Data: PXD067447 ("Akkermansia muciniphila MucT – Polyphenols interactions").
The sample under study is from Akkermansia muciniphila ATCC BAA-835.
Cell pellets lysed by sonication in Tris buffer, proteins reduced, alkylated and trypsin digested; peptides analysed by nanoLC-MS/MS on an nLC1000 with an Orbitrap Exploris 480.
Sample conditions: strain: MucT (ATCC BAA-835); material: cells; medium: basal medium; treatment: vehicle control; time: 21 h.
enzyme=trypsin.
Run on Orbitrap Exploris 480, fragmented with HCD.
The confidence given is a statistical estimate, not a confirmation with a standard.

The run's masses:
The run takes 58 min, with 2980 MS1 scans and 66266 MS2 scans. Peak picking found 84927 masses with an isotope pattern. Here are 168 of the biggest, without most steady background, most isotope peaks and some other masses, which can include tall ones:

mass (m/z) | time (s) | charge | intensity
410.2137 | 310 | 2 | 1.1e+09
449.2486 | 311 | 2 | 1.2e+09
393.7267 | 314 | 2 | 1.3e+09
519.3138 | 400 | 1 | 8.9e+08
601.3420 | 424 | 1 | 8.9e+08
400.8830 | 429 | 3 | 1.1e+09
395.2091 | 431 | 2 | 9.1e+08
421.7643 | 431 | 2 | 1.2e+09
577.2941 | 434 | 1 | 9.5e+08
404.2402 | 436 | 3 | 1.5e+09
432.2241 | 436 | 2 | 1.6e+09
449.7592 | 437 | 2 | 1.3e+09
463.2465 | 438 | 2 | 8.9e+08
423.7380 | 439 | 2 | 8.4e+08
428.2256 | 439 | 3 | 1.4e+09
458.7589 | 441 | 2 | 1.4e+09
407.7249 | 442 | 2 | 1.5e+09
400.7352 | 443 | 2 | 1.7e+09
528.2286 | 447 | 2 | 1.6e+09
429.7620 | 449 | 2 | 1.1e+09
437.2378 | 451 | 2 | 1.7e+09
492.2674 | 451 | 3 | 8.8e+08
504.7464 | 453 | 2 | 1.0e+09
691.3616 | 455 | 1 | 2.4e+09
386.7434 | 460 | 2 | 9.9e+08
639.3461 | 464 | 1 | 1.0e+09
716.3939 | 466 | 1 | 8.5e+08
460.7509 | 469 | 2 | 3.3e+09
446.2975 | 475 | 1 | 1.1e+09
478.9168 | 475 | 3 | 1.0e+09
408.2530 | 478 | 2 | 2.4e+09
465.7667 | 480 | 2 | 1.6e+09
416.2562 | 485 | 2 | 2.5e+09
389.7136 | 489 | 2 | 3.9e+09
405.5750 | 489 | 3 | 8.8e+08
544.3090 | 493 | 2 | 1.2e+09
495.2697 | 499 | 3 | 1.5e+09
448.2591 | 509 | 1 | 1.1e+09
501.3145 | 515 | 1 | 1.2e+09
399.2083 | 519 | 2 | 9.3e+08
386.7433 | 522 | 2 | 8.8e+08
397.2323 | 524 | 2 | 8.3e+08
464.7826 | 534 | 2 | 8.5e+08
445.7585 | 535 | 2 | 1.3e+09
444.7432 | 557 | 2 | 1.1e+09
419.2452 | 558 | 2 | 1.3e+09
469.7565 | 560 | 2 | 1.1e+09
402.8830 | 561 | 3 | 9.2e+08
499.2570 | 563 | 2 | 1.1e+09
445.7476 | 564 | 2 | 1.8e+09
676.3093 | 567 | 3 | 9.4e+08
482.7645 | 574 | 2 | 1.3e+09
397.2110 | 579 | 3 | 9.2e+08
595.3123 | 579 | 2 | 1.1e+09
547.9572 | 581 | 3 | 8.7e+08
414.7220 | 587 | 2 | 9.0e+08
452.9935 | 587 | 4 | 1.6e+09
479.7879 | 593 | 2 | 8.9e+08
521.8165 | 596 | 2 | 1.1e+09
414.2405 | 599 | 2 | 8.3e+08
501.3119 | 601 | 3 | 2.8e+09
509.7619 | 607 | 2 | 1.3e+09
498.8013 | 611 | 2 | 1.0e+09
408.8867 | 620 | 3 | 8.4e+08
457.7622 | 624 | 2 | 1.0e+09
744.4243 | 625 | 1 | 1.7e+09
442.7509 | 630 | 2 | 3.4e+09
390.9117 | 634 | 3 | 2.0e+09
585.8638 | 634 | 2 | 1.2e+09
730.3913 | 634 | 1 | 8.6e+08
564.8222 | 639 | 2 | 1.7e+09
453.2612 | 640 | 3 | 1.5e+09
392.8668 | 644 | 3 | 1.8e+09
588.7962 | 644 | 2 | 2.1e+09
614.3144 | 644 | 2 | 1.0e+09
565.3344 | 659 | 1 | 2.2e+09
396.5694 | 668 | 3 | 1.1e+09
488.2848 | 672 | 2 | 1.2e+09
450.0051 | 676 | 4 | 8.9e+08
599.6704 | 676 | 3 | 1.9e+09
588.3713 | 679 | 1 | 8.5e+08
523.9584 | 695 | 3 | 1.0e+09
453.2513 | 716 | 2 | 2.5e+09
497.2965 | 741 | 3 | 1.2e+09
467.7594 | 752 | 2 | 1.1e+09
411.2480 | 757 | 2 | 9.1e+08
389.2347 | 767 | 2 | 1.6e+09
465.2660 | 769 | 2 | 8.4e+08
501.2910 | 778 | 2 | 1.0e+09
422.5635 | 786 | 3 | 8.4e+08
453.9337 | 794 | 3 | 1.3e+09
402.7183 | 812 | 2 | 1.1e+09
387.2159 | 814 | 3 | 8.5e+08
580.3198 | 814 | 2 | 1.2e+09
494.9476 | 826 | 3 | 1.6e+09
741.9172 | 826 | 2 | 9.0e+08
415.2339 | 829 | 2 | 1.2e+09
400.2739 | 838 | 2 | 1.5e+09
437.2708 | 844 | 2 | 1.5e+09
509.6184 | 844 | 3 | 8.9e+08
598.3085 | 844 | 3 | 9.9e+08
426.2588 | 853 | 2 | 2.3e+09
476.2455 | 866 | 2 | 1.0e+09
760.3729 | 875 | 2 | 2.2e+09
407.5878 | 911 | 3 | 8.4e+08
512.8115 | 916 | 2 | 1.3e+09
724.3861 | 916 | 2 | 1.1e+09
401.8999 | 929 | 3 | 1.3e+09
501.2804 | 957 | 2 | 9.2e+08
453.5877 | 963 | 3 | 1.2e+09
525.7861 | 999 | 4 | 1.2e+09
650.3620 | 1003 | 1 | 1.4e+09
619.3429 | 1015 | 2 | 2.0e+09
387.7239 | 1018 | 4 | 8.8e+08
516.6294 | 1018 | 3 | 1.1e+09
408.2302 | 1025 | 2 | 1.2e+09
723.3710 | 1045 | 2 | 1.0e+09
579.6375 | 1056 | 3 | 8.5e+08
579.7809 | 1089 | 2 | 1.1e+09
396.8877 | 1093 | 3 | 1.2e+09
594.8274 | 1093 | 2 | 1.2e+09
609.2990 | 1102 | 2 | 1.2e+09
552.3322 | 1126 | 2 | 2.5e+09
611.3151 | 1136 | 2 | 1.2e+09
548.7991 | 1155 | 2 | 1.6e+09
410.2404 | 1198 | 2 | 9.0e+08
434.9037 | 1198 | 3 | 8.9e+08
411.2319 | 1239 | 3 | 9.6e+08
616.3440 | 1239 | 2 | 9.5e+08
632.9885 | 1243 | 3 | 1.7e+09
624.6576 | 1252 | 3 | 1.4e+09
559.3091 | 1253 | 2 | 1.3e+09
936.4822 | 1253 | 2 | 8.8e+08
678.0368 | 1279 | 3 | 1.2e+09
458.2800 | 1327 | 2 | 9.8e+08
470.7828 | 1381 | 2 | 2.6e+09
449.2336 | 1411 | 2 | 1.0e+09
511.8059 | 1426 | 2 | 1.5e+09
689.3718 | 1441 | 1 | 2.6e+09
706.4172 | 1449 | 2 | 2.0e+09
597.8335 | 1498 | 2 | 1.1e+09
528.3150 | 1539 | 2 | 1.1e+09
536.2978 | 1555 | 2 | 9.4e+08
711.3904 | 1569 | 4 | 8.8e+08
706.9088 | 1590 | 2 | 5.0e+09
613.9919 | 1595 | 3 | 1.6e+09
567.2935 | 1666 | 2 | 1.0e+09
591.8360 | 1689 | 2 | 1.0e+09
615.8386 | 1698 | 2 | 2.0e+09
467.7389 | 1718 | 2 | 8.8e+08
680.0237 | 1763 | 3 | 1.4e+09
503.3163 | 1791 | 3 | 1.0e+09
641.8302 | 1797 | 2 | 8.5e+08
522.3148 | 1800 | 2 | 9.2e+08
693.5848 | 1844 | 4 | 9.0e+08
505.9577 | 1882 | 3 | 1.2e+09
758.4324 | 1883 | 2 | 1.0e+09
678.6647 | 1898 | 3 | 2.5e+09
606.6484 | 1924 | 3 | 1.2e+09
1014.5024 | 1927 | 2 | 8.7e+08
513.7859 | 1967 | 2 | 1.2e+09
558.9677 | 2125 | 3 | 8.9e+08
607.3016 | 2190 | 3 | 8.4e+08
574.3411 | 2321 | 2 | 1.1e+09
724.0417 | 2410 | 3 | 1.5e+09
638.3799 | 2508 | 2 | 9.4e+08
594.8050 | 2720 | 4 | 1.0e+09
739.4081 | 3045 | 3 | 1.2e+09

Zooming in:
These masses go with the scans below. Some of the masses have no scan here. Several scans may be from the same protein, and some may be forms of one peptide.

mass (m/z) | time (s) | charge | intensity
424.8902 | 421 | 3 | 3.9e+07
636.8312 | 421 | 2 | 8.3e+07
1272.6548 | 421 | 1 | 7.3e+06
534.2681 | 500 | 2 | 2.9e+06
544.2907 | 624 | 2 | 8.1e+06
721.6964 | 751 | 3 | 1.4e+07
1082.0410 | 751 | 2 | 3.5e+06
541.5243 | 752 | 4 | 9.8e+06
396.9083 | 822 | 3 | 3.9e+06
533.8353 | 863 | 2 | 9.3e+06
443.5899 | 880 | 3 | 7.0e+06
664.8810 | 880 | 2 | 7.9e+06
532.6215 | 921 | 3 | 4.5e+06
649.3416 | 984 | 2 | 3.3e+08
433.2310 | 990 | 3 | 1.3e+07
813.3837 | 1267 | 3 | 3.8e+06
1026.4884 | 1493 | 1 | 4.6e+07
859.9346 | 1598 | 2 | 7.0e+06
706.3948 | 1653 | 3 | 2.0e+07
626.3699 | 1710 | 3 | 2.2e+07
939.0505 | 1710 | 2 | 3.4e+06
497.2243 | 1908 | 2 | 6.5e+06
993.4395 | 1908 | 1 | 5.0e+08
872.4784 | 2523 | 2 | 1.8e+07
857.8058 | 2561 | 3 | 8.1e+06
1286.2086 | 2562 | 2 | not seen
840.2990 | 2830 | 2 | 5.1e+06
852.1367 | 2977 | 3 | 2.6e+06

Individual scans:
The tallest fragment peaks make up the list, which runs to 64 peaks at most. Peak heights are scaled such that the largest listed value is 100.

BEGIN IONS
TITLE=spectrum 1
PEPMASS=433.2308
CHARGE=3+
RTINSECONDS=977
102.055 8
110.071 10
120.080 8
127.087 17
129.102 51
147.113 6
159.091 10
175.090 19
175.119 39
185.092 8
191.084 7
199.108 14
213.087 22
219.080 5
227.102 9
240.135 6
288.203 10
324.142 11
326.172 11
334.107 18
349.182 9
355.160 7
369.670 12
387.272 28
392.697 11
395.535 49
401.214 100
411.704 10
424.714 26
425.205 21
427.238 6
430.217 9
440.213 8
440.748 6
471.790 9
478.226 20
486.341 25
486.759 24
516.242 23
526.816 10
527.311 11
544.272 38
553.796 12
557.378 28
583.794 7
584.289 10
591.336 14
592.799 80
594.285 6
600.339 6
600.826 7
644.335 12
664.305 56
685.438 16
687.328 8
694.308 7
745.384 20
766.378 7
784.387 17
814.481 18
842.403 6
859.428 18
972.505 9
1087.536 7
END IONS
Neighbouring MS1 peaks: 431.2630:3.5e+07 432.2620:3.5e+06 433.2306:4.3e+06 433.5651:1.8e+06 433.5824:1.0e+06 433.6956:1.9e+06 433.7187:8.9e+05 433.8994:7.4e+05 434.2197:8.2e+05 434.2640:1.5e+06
Annotated peaks: 102.06 Imm-E, 175.12 y1, 326.17 b3, 395.54 y10^3+, 401.21 y3, 430.22 y7^2+, 440.21 int(PDLN), 486.76 y8^2+, 516.24 y4, 544.27 y9^2+, 583.79 y10-18^2+, 584.29 y10-17^2+, 592.80 y10^2+, 644.34 y5, 745.38 y6, 842.40 y7-17, 859.43 y7, 972.51 y8, 1087.54 y9
Putative peptide: LPDLNTKDPER (confidence 99%)
Protein: Large ribosomal subunit protein uL11 (rplK, B2UQY6)

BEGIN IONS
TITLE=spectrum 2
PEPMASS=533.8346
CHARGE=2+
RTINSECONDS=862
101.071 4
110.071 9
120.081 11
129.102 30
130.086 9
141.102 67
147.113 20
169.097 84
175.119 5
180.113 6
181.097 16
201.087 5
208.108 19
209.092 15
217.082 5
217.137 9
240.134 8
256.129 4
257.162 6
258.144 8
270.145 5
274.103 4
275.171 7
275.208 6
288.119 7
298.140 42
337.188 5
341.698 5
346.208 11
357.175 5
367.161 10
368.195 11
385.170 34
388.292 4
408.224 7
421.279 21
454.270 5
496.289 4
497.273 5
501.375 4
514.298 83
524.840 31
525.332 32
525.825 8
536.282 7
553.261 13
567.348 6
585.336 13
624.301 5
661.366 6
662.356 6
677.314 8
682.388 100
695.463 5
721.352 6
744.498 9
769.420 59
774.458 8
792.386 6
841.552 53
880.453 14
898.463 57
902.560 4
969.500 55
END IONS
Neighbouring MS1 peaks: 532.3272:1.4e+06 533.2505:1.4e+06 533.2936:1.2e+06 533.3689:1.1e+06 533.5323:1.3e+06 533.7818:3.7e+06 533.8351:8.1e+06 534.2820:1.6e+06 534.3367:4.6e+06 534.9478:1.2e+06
Annotated peaks: 101.07 a1, 129.10 y1-18, 130.09 y1-17, 147.11 y1, 208.11 b2-18, 209.09 b2-17, 275.21 y2, 388.29 y3, 421.28 y8^2+, 454.27 int(PGSVL), 501.38 y4, 567.35 int(PGSVLL), 661.37 b7-18, 662.36 b7-17, 744.50 y7, 774.46 b8-18, 841.55 y8
Putative peptide: QPPGSVLLKK (confidence 99%)
Protein: Large ribosomal subunit protein uL11 (rplK, B2UQY6)

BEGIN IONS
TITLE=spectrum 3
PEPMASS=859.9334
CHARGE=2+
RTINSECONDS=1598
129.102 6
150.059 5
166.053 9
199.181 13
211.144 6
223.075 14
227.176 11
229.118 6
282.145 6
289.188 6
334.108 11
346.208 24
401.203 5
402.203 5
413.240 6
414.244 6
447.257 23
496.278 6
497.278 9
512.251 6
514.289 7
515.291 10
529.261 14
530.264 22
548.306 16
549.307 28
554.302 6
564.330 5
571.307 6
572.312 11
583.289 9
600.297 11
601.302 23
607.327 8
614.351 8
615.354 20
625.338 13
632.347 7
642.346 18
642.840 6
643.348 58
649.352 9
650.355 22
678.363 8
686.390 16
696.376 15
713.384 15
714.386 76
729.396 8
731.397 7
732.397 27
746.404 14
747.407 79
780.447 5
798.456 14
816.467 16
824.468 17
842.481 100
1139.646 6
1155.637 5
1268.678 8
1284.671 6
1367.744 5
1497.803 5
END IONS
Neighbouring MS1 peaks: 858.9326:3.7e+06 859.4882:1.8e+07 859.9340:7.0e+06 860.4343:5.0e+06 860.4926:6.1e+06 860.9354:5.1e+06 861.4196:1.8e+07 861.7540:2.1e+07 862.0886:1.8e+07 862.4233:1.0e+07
Annotated peaks: 166.05 y1, 199.18 a2, 223.08 y2, 227.18 b2, 334.11 y3-18, 1139.65 b11, 1268.68 b12, 1367.74 b13
Putative peptide: ILAGQARQMGIEVEGM(ox) (confidence 90%)
Protein: Large ribosomal subunit protein uL11 (rplK, B2UQY6)

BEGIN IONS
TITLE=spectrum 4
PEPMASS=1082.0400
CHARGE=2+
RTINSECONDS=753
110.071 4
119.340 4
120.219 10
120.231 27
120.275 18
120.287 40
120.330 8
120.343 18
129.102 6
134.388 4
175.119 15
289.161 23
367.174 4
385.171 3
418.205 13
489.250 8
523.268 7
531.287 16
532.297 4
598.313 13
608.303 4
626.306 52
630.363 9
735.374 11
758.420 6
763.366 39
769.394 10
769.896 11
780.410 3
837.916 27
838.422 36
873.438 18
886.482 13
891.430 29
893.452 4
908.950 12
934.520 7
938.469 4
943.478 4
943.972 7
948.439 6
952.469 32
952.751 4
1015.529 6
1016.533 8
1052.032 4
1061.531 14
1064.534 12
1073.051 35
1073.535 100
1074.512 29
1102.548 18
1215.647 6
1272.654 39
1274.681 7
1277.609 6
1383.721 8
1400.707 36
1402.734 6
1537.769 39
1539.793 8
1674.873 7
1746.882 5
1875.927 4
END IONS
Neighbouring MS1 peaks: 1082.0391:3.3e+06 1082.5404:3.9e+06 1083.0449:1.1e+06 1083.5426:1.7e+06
Annotated peaks: 110.07 Imm-H, 175.12 y1, 289.16 y2, 367.17 int(SAAH), 418.21 b4, 489.25 b5, 531.29 y4, 598.31 a6, 608.30 b6-18, 626.31 b6, 630.36 y5, 735.37 a7, 758.42 y6, 763.37 b7, 769.39 y13^2+, 769.90 y13^2+ isotope, 837.92 y14^2+, 838.42 y14^2+ isotope, 873.44 b16^2+, 886.48 y7, 891.43 b8, 908.95 y16^2+, 943.48 y17-18^2+, 943.97 y17-17^2+, 948.44 b9, 952.47 y17^2+, 1015.53 y8, 1016.53 y18^2+, 1061.53 b10, 1073.05 precursor-18^2+, 1073.54 precursor-17^2+, 1102.55 y9, 1215.65 y10, 1272.65 y11, 1277.61 b12, 1400.71 y12, 1537.77 y13
Putative peptide: MKSAAHHQGLSEQQVLENR (confidence 99%)
Protein: P-type Ca(2+) transporter (Amuc_0218, B2UMB2)

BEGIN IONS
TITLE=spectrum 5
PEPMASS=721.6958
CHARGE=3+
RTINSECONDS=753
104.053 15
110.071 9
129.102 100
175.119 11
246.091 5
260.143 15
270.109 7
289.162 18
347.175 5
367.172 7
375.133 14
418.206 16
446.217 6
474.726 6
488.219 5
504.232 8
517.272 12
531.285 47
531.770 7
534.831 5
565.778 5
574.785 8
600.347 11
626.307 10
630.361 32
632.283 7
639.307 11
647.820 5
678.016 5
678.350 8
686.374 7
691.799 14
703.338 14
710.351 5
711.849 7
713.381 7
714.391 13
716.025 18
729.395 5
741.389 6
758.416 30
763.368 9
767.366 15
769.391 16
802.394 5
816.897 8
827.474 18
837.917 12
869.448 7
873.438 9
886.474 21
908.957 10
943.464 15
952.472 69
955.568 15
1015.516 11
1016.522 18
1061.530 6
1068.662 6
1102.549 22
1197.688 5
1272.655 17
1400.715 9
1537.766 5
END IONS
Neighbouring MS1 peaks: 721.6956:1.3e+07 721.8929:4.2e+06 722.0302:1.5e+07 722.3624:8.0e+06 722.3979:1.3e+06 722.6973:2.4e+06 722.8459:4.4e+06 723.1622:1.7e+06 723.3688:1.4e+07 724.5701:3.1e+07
The same neutral mass as scan 4, at another charge and at about the same time. Recurring here: that scan's y11, y12, y13, y13^2+, y14^2+, y16^2+, y17^2+ and y18^2+.
Annotated peaks: 104.05 Imm-M, 110.07 Imm-H, 175.12 y1, 260.14 b2, 289.16 y2, 347.18 b3, 367.17 int(SAAH), 446.22 b8^2+, 474.73 b9^2+, 531.29 y4, 565.78 b11-18^2+, 574.79 b11^2+, 626.31 b6, 630.36 y5, 639.31 b12^2+, 678.02 y18^3+, 678.35 y18^3+ isotope, 703.34 b13^2+, 716.03 precursor-17^3+, 741.39 y6-17, 758.42 y6, 763.37 b7, 767.37 b14^2+, 769.39 y13^2+, 816.90 b15^2+, 837.92 y14^2+, 869.45 y7-17, 873.44 b16^2+, 886.47 y7, 908.96 y16^2+, 943.46 y17-18^2+, 952.47 y17^2+, 1015.52 y8, 1016.52 y18^2+, 1061.53 b10, 1102.55 y9, 1272.66 y11, 1400.72 y12, 1537.77 y13
Putative peptide: MKSAAHHQGLSEQQVLENR (confidence 99%)
Protein: P-type Ca(2+) transporter (Amuc_0218, B2UMB2)

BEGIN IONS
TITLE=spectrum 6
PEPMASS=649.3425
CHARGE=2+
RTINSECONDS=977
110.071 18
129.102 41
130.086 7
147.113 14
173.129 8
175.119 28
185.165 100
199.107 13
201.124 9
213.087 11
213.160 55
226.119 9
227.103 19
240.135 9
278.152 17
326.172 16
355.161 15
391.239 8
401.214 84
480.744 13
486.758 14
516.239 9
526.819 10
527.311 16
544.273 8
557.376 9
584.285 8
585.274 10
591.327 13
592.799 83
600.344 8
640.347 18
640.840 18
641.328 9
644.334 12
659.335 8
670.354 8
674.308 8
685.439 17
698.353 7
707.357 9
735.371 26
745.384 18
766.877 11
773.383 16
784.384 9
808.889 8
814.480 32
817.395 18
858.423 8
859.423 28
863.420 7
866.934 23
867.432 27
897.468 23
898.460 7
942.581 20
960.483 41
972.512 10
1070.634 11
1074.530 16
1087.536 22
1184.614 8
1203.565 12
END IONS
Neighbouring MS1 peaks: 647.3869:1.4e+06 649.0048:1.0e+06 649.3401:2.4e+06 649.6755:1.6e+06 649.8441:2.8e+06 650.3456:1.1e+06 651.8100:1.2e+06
Same neutral mass as scan 1, at another charge and at about the same time. Shared peaks include scan 1's y5, y6, y7, y8, y8^2+, y9, y9^2+ and y10^2+.
Annotated peaks: 175.12 y1, 326.17 b3, 401.21 y3, 486.76 y8^2+, 516.24 y4, 544.27 y9^2+, 584.29 y10-17^2+, 592.80 y10^2+, 644.33 y5, 745.38 y6, 859.42 y7, 897.47 b8, 972.51 y8, 1087.54 y9
Putative peptide: LPDLNTKDPER (confidence 99%)
Protein: Large ribosomal subunit protein uL11 (rplK, B2UQY6)
Probable co-eluting peptide: VIVTSNKENPQGSAEIMK (3+), giving 147.11 y1, 213.16 b2, 278.15 y2, 391.24 y3, 735.37 y7, 960.48 y9, 1074.53 y10, 1203.57 y11

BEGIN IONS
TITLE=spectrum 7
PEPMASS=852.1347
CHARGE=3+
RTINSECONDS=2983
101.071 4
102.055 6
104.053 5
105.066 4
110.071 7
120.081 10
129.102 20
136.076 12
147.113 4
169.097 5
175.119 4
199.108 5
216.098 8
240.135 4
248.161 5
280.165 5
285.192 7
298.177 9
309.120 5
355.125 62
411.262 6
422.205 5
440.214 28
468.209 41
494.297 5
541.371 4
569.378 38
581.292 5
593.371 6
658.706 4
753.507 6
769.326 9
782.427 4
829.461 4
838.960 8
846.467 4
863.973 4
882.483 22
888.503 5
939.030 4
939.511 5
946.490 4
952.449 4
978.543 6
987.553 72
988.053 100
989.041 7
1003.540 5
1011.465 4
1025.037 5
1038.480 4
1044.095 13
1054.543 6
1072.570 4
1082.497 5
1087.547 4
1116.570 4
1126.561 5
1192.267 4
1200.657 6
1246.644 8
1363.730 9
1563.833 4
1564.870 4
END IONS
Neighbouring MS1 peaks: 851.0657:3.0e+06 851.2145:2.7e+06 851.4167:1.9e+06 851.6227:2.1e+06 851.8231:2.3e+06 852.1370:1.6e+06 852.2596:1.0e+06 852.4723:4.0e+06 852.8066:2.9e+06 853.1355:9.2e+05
Annotated peaks: 101.07 Imm-Q, 120.08 Imm-F, 129.10 y1-18, 136.08 Imm-Y, 147.11 y1, 199.11 int(PT), 248.16 y2, 298.18 y5^2+, 355.13 b4, 411.26 int(LPTV), 440.21 a5, 468.21 b5, 581.29 b6, 782.43 y13^2+, 838.96 y14^2+, 846.47 precursor-17^3+, 888.50 y15^2+, 939.03 y16^2+, 978.54 y17-18^2+, 987.55 y17^2+, 988.05 y17^2+ isotope, 1044.10 y18^2+, 1072.57 y9, 1200.66 y10, 1363.73 y11, 1563.83 y13
Putative peptide: (pyro)-QAGDLLPTVITVYKDKSFSFITK (confidence 99%)
Protein: Large ribosomal subunit protein uL11 (rplK, B2UQY6)

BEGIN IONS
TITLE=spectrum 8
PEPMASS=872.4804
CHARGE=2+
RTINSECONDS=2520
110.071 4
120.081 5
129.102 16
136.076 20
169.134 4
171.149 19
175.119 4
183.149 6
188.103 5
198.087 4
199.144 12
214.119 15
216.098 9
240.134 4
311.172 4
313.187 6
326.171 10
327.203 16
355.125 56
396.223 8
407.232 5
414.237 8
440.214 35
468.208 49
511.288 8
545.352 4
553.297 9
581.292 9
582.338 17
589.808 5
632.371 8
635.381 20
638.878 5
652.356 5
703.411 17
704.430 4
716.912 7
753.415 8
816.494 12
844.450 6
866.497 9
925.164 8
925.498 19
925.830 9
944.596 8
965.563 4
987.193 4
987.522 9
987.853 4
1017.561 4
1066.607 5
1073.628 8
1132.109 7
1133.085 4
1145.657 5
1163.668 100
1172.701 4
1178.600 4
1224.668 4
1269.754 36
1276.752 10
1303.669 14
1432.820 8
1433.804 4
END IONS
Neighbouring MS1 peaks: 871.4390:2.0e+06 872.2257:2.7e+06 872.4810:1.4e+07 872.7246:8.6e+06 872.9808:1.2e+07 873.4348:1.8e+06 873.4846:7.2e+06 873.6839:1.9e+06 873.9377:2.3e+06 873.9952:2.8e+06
Against scan 7, the neutral mass is about 810.44 Da lighter. The peaks in common include scan 7's b4, b5 and b6. Moved by the same mass, divided by the ion's charge: scan 7's y11 to 553.30 (y4 here), y13 to 753.42 (y6 here), y17^2+ to 582.34 (y10^2+ here), y18^2+ to 638.88 (y11^2+ here).
Annotated peaks: 129.10 y1-18, 136.08 Imm-Y, 355.13 b4, 440.21 a5, 468.21 b5, 553.30 y4, 581.29 b6, 582.34 y10^2+, 638.88 y11^2+, 753.42 y6, 866.50 y7, 965.56 y8, 1066.61 y9, 1145.66 y10-18, 1163.67 y10, 1276.75 y11
Putative peptide: (pyro)-QAGDLLPTVITVYKDK (confidence 99%)
Protein: Large ribosomal subunit protein uL11 (rplK, B2UQY6)
Probable co-eluting peptide: VVNTLGEPIDGKGPIEAEAYYPVEKIASGIISR (4+), giving 175.12 y1, 199.14 b2, 313.19 b3, 414.24 b4, 632.37 y6, 703.41 y7, 816.49 y8, 1073.63 y10, 1172.70 y11, 1269.75 y12, 1432.82 y13

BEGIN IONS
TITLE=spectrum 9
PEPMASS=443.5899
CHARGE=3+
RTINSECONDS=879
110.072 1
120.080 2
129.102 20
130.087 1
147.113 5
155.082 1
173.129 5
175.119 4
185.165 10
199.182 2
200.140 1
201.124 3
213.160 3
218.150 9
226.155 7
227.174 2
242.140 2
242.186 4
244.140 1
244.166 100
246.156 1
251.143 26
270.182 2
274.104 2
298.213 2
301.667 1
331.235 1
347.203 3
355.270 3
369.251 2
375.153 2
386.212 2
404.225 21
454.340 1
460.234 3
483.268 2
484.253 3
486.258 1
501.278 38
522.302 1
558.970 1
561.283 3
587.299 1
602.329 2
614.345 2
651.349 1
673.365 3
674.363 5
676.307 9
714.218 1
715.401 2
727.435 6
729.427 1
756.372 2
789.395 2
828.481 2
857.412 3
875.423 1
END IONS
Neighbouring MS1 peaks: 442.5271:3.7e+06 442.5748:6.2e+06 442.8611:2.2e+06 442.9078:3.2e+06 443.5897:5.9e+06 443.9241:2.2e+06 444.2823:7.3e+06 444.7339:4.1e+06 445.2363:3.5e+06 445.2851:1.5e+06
Annotated peaks: 175.12 y1, 242.14 y5-18^2+, 242.19 b2, 246.16 y2, 251.14 y5^2+, 274.10 int(TGD), 301.67 y6^2+, 347.20 y3, 355.27 b3, 375.15 int(TGDT), 386.21 y4-18, 404.23 y4, 454.34 b4, 483.27 y5-18, 484.25 y5-17, 501.28 y5, 602.33 y6, 727.44 b7, 828.48 b8, 857.41 y9-18, 875.42 y9
Putative peptide: IKIVTGDTPGTAR (confidence 99%)
Protein: P-type Ca(2+) transporter (Amuc_0218, B2UMB2)

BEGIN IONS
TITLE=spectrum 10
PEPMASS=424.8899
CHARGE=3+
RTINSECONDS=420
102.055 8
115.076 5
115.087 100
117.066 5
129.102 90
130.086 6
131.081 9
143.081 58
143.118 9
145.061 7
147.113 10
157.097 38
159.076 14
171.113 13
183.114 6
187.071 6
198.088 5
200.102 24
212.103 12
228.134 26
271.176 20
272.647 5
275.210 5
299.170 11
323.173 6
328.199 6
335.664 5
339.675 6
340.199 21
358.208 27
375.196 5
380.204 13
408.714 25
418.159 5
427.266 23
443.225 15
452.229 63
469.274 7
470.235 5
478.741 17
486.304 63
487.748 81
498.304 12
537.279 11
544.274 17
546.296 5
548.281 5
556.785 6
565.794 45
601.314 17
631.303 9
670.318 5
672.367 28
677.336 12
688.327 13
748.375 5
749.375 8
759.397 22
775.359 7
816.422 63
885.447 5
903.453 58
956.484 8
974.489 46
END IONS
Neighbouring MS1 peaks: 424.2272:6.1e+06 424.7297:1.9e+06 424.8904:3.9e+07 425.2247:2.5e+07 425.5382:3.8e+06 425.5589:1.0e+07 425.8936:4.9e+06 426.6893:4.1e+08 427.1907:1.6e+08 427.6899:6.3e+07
Annotated peaks: 102.06 Imm-E, 115.09 a2, 117.07 int(SG-28), 129.10 y1-18, 130.09 y1-17, 131.08 int(AS-28), 143.08 b2, 143.12 int(VA-28), 145.06 int(SG), 147.11 y1, 157.10 int(GV), 159.08 int(AS), 171.11 int(VA), 187.07 int(GE), 200.10 b3, 212.10 int(PN), 228.13 int(AGV), 271.18 a4, 275.21 y2, 299.17 b4, 340.20 int(PNK), 380.20 y7^2+, 408.71 y8^2+, 443.23 y9-18^2+, 452.23 y9^2+, 469.27 y4-17, 478.74 y10-18^2+, 486.30 y4, 487.75 y10^2+, 537.28 y11^2+, 556.79 y12-18^2+, 565.79 y12^2+, 601.31 y13^2+, 672.37 y6, 759.40 y7, 816.42 y8, 885.45 y9-18, 903.45 y9, 956.48 y10-18, 974.49 y10
Putative peptide: AAGVASGSGEPNKK (confidence 99%)
Protein: Large ribosomal subunit protein uL11 (rplK, B2UQY6)

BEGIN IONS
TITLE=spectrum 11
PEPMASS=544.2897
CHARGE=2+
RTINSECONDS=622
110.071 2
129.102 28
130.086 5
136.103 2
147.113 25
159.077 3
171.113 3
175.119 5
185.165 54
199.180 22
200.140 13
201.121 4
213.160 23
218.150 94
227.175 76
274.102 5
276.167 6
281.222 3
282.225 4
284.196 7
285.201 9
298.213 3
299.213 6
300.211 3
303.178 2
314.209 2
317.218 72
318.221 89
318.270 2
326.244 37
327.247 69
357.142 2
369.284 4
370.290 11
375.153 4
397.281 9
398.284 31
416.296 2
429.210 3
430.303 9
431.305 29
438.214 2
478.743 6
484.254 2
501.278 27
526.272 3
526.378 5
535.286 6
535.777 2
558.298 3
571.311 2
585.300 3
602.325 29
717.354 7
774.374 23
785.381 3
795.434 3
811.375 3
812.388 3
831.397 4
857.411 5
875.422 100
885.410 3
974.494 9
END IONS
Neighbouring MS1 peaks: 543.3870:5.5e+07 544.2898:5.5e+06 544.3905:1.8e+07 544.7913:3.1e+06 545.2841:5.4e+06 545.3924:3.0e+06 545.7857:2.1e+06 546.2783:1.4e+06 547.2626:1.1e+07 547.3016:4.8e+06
Against scan 9, the neutral mass is about 241.18 Da lighter. The peaks in common include scan 9's y1, y5, y6 and y9. Shifted by that mass: that scan's b4 to 213.16 (b2 here).
Annotated peaks: 175.12 y1, 185.17 a2, 213.16 b2, 274.10 int(TGD), 314.21 b3, 375.15 int(TGDT), 429.21 y9-18^2+, 438.21 y9^2+, 478.74 y10-18^2+, 484.25 y5-17, 501.28 y5, 535.29 precursor-18^2+, 535.78 precursor-17^2+, 585.30 y6-17, 602.33 y6, 717.35 y7, 774.37 y8, 857.41 y9-18, 875.42 y9, 974.49 y10
Putative peptide: IVTGDTPGTAR (confidence 98%)
Protein: P-type Ca(2+) transporter (Amuc_0218, B2UMB2)

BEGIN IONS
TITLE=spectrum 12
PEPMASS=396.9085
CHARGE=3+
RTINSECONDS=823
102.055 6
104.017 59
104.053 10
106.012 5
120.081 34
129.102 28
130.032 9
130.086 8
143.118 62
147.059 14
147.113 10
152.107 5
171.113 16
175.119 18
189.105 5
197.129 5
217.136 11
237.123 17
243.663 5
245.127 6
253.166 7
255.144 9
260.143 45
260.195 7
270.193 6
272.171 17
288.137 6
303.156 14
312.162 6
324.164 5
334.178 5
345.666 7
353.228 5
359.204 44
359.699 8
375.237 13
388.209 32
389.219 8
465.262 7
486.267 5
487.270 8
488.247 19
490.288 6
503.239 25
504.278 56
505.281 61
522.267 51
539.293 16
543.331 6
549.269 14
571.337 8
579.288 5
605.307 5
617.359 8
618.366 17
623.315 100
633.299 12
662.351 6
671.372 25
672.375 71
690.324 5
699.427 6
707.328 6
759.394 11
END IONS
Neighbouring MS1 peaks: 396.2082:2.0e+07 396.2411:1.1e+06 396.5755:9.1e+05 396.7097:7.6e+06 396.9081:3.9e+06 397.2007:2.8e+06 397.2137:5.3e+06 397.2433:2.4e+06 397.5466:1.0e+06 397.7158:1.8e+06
Annotated peaks: 102.06 Imm-E, 120.08 Imm-F, 129.10 y1-18, 130.09 y1-17, 147.11 y1, 175.12 b3-18^2+, 253.17 b2-17, 260.20 y2, 270.19 b2, 465.26 b8^2+, 490.29 y4, 571.34 b5, 699.43 b6
Putative peptide: LRPFGKTELK (confidence 90%)
Protein: Ribosomal RNA large subunit methyltransferase H (rlmH, B2URH6)

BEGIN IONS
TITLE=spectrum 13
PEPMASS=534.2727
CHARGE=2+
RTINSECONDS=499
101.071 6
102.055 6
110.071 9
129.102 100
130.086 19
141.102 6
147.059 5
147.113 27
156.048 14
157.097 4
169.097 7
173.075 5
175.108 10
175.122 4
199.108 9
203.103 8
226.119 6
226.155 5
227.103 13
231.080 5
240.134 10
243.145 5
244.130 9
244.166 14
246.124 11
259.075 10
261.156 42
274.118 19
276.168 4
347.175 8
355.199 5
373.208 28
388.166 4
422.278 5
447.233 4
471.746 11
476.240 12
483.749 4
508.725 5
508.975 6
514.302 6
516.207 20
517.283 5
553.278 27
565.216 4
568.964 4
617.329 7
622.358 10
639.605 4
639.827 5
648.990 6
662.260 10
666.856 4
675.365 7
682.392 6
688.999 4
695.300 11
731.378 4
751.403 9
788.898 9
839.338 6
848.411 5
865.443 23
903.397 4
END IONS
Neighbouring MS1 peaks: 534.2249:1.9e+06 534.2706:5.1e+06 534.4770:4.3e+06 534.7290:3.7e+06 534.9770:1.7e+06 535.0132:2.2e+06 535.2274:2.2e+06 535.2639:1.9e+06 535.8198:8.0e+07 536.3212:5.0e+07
Annotated peaks: 102.06 Imm-E, 129.10 y1-18, 130.09 y1-17, 147.11 y1, 175.11 a2, 203.10 b2, 276.17 y4^2+, 422.28 y3, 483.75 y8^2+, 622.36 y5, 751.40 y6, 848.41 y7-17, 865.44 y7
Putative peptide: TTNEAEFKK (confidence 99%)
Protein: P-type Ca(2+) transporter (Amuc_0218, B2UMB2)

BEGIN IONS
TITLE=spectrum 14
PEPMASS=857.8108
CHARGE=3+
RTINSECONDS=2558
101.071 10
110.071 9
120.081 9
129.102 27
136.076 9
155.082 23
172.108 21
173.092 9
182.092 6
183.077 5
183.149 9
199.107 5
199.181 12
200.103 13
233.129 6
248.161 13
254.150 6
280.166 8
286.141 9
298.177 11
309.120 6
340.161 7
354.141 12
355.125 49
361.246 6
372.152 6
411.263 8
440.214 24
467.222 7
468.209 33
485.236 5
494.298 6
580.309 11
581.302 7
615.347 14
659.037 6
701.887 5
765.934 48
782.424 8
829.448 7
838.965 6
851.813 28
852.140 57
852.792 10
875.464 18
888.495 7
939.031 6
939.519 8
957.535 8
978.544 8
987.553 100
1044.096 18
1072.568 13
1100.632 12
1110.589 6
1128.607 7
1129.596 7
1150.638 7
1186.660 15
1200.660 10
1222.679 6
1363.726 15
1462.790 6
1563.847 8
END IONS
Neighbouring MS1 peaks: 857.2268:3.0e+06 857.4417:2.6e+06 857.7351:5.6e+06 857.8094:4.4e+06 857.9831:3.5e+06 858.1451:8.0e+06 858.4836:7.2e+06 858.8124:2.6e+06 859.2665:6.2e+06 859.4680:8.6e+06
Compared with scan 7, this peptide measures about 17.03 Da heavier. Shared peaks include that scan's y11, y13, y13^2+, y14^2+, y15^2+, y16^2+, y17^2+ and y18^2+. Shifted by that mass: scan 7's b4 to 372.15, b5 to 485.24.
Annotated peaks: 101.07 a1, 120.08 Imm-F, 129.10 y1-18, 136.08 Imm-Y, 172.11 a2, 182.09 b2-18, 183.08 b2-17, 199.11 int(PT), 200.10 b2, 248.16 y2, 286.14 int(GDL), 298.18 y5^2+, 354.14 b4-18, 355.13 b4-17, 361.25 y3, 372.15 b4, 411.26 int(LPTV), 467.22 b5-18, 468.21 b5-17, 485.24 b5, 580.31 b6-18, 581.30 b6-17, 782.42 y13^2+, 829.45 y7, 838.97 y14^2+, 851.81 precursor-18^3+, 852.14 precursor-17^3+, 888.50 y15^2+, 939.03 y16^2+, 939.52 y8-18, 957.54 y8, 978.54 y17-18^2+, 987.55 y17^2+, 1044.10 y18^2+, 1072.57 y9, 1100.63 y19^2+, 1186.66 y21^2+, 1200.66 y10, 1363.73 y11, 1462.79 y12, 1563.85 y13
Putative peptide: QAGDLLPTVITVYKDKSFSFITK (confidence 99%)
Protein: Large ribosomal subunit protein uL11 (rplK, B2UQY6)

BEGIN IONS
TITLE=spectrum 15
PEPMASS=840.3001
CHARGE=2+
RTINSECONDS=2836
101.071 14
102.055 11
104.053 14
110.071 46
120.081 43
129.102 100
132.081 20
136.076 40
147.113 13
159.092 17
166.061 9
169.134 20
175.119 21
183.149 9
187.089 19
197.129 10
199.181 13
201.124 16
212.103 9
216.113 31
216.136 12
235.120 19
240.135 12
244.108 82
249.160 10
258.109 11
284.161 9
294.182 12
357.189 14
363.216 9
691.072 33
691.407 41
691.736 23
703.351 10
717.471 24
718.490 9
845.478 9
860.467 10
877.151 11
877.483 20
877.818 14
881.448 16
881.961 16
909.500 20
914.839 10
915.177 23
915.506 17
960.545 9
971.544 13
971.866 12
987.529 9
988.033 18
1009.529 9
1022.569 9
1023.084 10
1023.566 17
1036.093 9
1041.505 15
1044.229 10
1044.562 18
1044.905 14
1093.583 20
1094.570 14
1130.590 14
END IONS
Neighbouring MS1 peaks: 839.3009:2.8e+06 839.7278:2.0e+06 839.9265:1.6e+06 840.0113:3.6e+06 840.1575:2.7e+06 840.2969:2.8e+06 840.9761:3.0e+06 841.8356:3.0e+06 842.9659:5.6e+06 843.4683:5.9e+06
Annotated peaks: no assignments
Putative peptide: none found

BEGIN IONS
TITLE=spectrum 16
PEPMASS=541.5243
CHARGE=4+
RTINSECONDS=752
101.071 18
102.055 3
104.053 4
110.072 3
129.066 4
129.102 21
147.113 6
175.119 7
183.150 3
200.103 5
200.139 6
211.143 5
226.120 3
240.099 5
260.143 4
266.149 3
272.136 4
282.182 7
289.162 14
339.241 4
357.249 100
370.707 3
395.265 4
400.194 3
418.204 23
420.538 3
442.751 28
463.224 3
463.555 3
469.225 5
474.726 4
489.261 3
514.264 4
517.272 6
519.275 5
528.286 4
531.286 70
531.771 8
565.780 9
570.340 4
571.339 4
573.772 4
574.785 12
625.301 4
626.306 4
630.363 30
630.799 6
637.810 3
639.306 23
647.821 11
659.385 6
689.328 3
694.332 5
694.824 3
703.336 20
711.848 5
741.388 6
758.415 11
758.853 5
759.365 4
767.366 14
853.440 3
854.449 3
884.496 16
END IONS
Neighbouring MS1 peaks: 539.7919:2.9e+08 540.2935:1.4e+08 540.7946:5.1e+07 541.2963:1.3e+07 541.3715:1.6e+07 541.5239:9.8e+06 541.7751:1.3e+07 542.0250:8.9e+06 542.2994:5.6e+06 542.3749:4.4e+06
Same neutral mass as scan 5, in a different charge state and at about the same time. Recurring here: scan 5's b12^2+, b13^2+, b14^2+, y1, y2, y4, y5 and y6.
Annotated peaks: 101.07 Imm-Q, 102.06 Imm-E, 104.05 Imm-M, 110.07 Imm-H, 175.12 y1, 260.14 b2, 266.15 y4^2+, 272.14 y2-17, 289.16 y2, 370.71 y6-18^2+, 400.19 y3-18, 469.23 b13^3+, 474.73 b9^2+, 514.26 y4-17, 531.29 y4, 565.78 b11-18^2+, 574.79 b11^2+, 626.31 b6, 630.36 y5, 630.80 b12-17^2+, 639.31 b12^2+, 694.33 b13-18^2+, 694.82 b13-17^2+, 703.34 b13^2+, 741.39 y6-17, 758.42 y6, 758.85 b14-17^2+, 767.37 b14^2+
Putative peptide: MKSAAHHQGLSEQQVLENR (confidence 98%)
Protein: P-type Ca(2+) transporter (Amuc_0218, B2UMB2)

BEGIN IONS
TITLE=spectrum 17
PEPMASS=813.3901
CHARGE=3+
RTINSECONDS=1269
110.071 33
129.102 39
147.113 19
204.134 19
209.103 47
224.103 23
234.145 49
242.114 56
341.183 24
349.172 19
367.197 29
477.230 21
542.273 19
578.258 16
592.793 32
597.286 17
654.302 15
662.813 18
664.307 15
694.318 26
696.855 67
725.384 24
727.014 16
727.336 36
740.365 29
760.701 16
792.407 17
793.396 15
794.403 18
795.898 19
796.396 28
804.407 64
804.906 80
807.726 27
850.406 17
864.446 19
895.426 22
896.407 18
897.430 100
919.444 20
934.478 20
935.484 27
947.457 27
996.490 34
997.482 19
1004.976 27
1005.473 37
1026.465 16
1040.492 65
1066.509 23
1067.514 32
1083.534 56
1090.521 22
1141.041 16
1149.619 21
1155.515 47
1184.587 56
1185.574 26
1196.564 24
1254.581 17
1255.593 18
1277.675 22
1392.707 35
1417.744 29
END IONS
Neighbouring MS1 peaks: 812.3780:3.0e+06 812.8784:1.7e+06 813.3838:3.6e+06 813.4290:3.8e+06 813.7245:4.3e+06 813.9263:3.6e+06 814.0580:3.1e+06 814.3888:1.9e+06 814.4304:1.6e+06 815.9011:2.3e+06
Annotated peaks: 110.07 Imm-H, 129.10 y1-18, 147.11 y1, 204.13 y2, 242.11 b3-18, 341.18 b4-18, 367.20 y3, 542.27 y10^2+, 578.26 b12^2+, 592.79 y11^2+, 597.29 y5, 725.38 y6, 727.01 y21^3+, 760.70 y22^3+, 850.41 y16^2+, 895.43 b10, 897.43 y8, 947.46 y18^2+, 996.49 y9, 1004.98 y19^2+, 1005.47 y19^2+ isotope, 1026.47 b11, 1040.49 y20^2+, 1066.51 y10-17, 1083.53 y10, 1155.52 b12, 1184.59 y11, 1254.58 b13, 1255.59 b13 isotope
Putative peptide: GTTVADGHGVMEVTSVGDKTEYGK (confidence 99%)
Protein: P-type Ca(2+) transporter (Amuc_0218, B2UMB2)

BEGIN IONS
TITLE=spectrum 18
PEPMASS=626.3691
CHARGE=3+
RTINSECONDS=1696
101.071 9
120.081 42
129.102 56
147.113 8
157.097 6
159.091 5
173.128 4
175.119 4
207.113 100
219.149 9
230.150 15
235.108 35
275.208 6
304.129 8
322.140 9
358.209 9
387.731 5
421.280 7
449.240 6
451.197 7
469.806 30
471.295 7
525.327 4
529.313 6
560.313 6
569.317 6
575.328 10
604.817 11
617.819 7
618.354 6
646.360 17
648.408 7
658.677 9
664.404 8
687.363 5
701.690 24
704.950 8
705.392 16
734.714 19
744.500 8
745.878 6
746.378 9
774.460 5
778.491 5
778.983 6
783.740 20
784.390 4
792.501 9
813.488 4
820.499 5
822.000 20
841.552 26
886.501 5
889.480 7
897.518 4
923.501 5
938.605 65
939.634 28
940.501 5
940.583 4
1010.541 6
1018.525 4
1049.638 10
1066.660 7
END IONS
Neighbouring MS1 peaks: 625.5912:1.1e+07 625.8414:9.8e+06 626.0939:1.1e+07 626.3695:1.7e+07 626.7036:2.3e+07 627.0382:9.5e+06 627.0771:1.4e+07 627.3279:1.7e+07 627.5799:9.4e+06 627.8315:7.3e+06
Against scan 2, the neutral mass is about 810.43 Da heavier. Shared peaks include that scan's y1, y2, y7, y8 and y8^2+.
Annotated peaks: 101.07 Imm-Q, 120.08 Imm-F, 129.10 y1-18, 147.11 y1, 207.11 a2, 230.15 int(TK), 235.11 b2, 275.21 y2, 304.13 b3-18, 322.14 b3, 358.21 int(TKQ), 421.28 y8^2+, 449.24 int(SFIT), 451.20 b4-18, 469.81 y9^2+, 471.30 int(ITKQ), 525.33 y10-17^2+, 648.41 y12^2+, 704.95 y13^2+, 744.50 y7, 778.49 y14^2+, 813.49 y15-17^2+, 822.00 y15^2+, 841.55 y8, 938.61 y9, 1049.64 y10-17, 1066.66 y10
Putative peptide: SFSFITKQPPGSVLLKK (confidence 99%)
Protein: Large ribosomal subunit protein uL11 (rplK, B2UQY6)
Probable co-eluting peptide: GVFVEGRLQLDSWEDKASGQKR (4+), giving 157.10 b2, 175.12 y1, 575.33 y5, 646.36 y6, 774.46 y7, 1018.53 y9

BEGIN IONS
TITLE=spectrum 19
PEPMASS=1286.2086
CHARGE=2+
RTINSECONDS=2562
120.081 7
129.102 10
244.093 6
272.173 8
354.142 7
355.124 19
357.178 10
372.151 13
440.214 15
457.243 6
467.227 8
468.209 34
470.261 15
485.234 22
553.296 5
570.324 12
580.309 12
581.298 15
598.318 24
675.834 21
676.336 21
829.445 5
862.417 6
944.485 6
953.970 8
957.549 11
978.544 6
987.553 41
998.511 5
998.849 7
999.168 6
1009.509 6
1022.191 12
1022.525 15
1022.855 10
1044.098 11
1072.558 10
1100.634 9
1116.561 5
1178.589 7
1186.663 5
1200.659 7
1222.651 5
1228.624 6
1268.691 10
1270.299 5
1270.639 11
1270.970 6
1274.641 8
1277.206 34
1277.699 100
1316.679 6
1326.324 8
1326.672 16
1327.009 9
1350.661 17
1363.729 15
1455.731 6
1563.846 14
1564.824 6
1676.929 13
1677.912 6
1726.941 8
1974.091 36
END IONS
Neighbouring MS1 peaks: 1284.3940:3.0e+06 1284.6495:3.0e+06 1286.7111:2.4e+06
Same neutral mass as scan 14, in a different charge state and at about the same time. The peaks in common include that scan's y9, y10, y11, y13, y17^2+, y18^2+, y19^2+ and y21^2+.
Annotated peaks: 120.08 Imm-F, 129.10 y1-18, 244.09 int(AGD), 354.14 b4-18, 355.12 b4-17, 357.18 int(AGDL), 372.15 b4, 457.24 a5, 467.23 b5-18, 468.21 b5-17, 485.23 b5, 570.32 a6, 580.31 b6-18, 581.30 b6-17, 598.32 b6, 829.45 y7, 957.55 y8, 978.54 y17-18^2+, 987.55 y17^2+, 1044.10 y18^2+, 1072.56 y9, 1100.63 y19^2+, 1186.66 y21^2+, 1200.66 y10, 1277.21 precursor-18^2+, 1277.70 precursor-17^2+, 1363.73 y11, 1563.85 y13, 1676.93 y14, 1974.09 y17
Putative peptide: QAGDLLPTVITVYKDKSFSFITK (confidence 99%)
Protein: Large ribosomal subunit protein uL11 (rplK, B2UQY6)

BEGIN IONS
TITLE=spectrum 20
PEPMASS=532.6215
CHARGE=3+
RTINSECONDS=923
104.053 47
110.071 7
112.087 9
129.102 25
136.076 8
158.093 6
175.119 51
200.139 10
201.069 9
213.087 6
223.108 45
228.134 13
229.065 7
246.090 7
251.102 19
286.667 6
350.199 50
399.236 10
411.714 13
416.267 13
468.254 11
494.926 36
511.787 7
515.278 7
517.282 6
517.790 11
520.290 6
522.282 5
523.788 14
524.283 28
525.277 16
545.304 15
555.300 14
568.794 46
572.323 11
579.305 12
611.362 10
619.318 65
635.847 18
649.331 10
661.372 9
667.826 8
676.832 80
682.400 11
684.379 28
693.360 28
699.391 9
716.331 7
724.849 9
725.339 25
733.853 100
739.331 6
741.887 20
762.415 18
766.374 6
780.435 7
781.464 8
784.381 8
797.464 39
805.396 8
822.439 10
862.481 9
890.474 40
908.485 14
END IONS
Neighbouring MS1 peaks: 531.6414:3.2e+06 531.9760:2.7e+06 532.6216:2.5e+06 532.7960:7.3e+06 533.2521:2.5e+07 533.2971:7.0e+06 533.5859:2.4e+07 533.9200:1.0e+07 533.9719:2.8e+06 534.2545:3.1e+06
Relative to scan 1, this peptide measures about 298.17 Da heavier. The peaks in common include that scan's y1. Moved by the same mass, divided by the ion's charge: that scan's y3 to 699.39 (y6 here), y7^2+ to 579.31 (y10^2+ here), y8^2+ to 635.85 (y11^2+ here), y9^2+ to 693.36 (y12^2+ here), y10^2+ to 741.89 (y13^2+ here).
Annotated peaks: 112.09 Imm-R-17, 158.09 y1-17, 175.12 y1, 350.20 y6^2+, 494.93 y13^3+, 522.28 y9^2+, 579.31 y10^2+, 635.85 y11^2+, 693.36 y12^2+, 699.39 y6, 741.89 y13^2+
Putative peptide: LPDLNTKDPERAAR (confidence 99%)
Protein: Large ribosomal subunit protein uL11 (rplK, B2UQY6)
Probable co-eluting peptide: SYIRELQR (2+), giving 251.10 b2, 520.29 b4, 545.30 y4, 649.33 b5, 762.42 b6, 890.47 b7

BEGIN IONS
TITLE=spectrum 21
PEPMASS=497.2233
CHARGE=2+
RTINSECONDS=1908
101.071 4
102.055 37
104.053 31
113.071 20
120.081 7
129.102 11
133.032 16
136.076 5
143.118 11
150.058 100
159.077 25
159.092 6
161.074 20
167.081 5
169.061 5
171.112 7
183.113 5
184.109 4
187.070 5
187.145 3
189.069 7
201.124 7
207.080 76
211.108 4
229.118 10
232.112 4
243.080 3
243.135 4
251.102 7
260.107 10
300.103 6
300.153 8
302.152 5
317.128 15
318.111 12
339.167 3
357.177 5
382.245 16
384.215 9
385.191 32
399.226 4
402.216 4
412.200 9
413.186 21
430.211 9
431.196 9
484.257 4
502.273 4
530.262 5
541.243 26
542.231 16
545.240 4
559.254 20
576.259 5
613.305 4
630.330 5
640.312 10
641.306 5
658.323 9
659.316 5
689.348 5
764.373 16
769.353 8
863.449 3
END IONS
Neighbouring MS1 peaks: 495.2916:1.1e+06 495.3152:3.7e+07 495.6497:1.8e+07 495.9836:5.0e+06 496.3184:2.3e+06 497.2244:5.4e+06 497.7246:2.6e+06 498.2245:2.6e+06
Annotated peaks: 101.07 a1, 102.06 Imm-E, 104.05 Imm-M, 143.12 int(GI-28), 150.06 y1, 159.08 int(EG-28), 169.06 int(EG-18), 171.11 int(GI), 187.07 int(EG), 189.07 y2-18, 201.12 int(EV-28), 207.08 y2, 211.11 int(EV-18), 229.12 int(EV), 232.11 a2, 243.08 b2-17, 243.14 int(IE), 260.11 b2, 300.10 b3-17, 300.15 int(GIE), 302.15 int(MGI), 317.13 b3, 318.11 y3-18, 399.23 int(GIEV), 402.22 a4, 412.20 b4-18, 413.19 b4-17, 430.21 b4, 431.20 int(MGIE), 541.24 b5-18, 542.23 b5-17, 559.25 b5, 630.33 a6, 640.31 b6-18, 658.32 b6, 769.35 b7-18
Putative peptide: QMGIEVEGM (confidence 99%)
Protein: Large ribosomal subunit protein uL11 (rplK, B2UQY6)

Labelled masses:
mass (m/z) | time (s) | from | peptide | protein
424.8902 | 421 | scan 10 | AAGVASGSGEPNKK | rplK
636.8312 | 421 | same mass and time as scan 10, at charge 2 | AAGVASGSGEPNKK | rplK
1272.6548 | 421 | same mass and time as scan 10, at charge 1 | AAGVASGSGEPNKK | rplK
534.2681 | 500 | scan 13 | TTNEAEFKK | P-type Ca(2+) transporter (B2UMB2)
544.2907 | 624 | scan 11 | IVTGDTPGTAR | P-type Ca(2+) transporter (B2UMB2)
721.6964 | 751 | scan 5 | MKSAAHHQGLSEQQVLENR | P-type Ca(2+) transporter (B2UMB2)
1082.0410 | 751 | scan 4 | MKSAAHHQGLSEQQVLENR | P-type Ca(2+) transporter (B2UMB2)
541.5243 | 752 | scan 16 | MKSAAHHQGLSEQQVLENR | P-type Ca(2+) transporter (B2UMB2)
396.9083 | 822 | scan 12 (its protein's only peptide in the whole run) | LRPFGKTELK | rlmH (rests on one peptide)
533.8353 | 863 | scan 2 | QPPGSVLLKK | rplK
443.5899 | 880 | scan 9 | IKIVTGDTPGTAR | P-type Ca(2+) transporter (B2UMB2)
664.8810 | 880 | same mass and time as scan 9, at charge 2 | IKIVTGDTPGTAR | P-type Ca(2+) transporter (B2UMB2)
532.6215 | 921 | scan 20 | LPDLNTKDPERAAR | rplK
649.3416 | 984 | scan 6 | LPDLNTKDPER | rplK
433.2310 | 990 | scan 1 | LPDLNTKDPER | rplK
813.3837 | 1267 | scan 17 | GTTVADGHGVMEVTSVGDKTEYGK | P-type Ca(2+) transporter (B2UMB2)
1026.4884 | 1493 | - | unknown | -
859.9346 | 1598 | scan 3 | ILAGQARQMGIEVEGM(ox) | rplK
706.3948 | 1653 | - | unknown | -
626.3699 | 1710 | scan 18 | SFSFITKQPPGSVLLKK | rplK
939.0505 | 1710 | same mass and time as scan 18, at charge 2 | SFSFITKQPPGSVLLKK | rplK
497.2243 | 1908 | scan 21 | QMGIEVEGM | rplK
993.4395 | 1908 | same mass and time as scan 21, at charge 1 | QMGIEVEGM | rplK
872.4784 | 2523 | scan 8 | (pyro)-QAGDLLPTVITVYKDK | rplK
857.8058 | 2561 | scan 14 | QAGDLLPTVITVYKDKSFSFITK | rplK
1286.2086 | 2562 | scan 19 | QAGDLLPTVITVYKDKSFSFITK | rplK
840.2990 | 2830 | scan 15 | unknown | -
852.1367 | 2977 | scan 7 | (pyro)-QAGDLLPTVITVYKDKSFSFITK | rplK

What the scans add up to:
- Scans 1, 2, 3, 6, 7, 8, 10, 14, 18, 19, 20 and 21: 9 peptides of Large ribosomal subunit protein uL11 (rplK, B2UQY6). These scans cover residues 49-95 and 113-142 of its 142 residues.
- Scans 4, 5, 9, 11, 13, 16 and 17: 5 peptides of P-type Ca(2+) transporter (Amuc_0218, B2UMB2). These scans cover residues 1-19, 174-182, 194-217 and 551-563 of its 918 residues.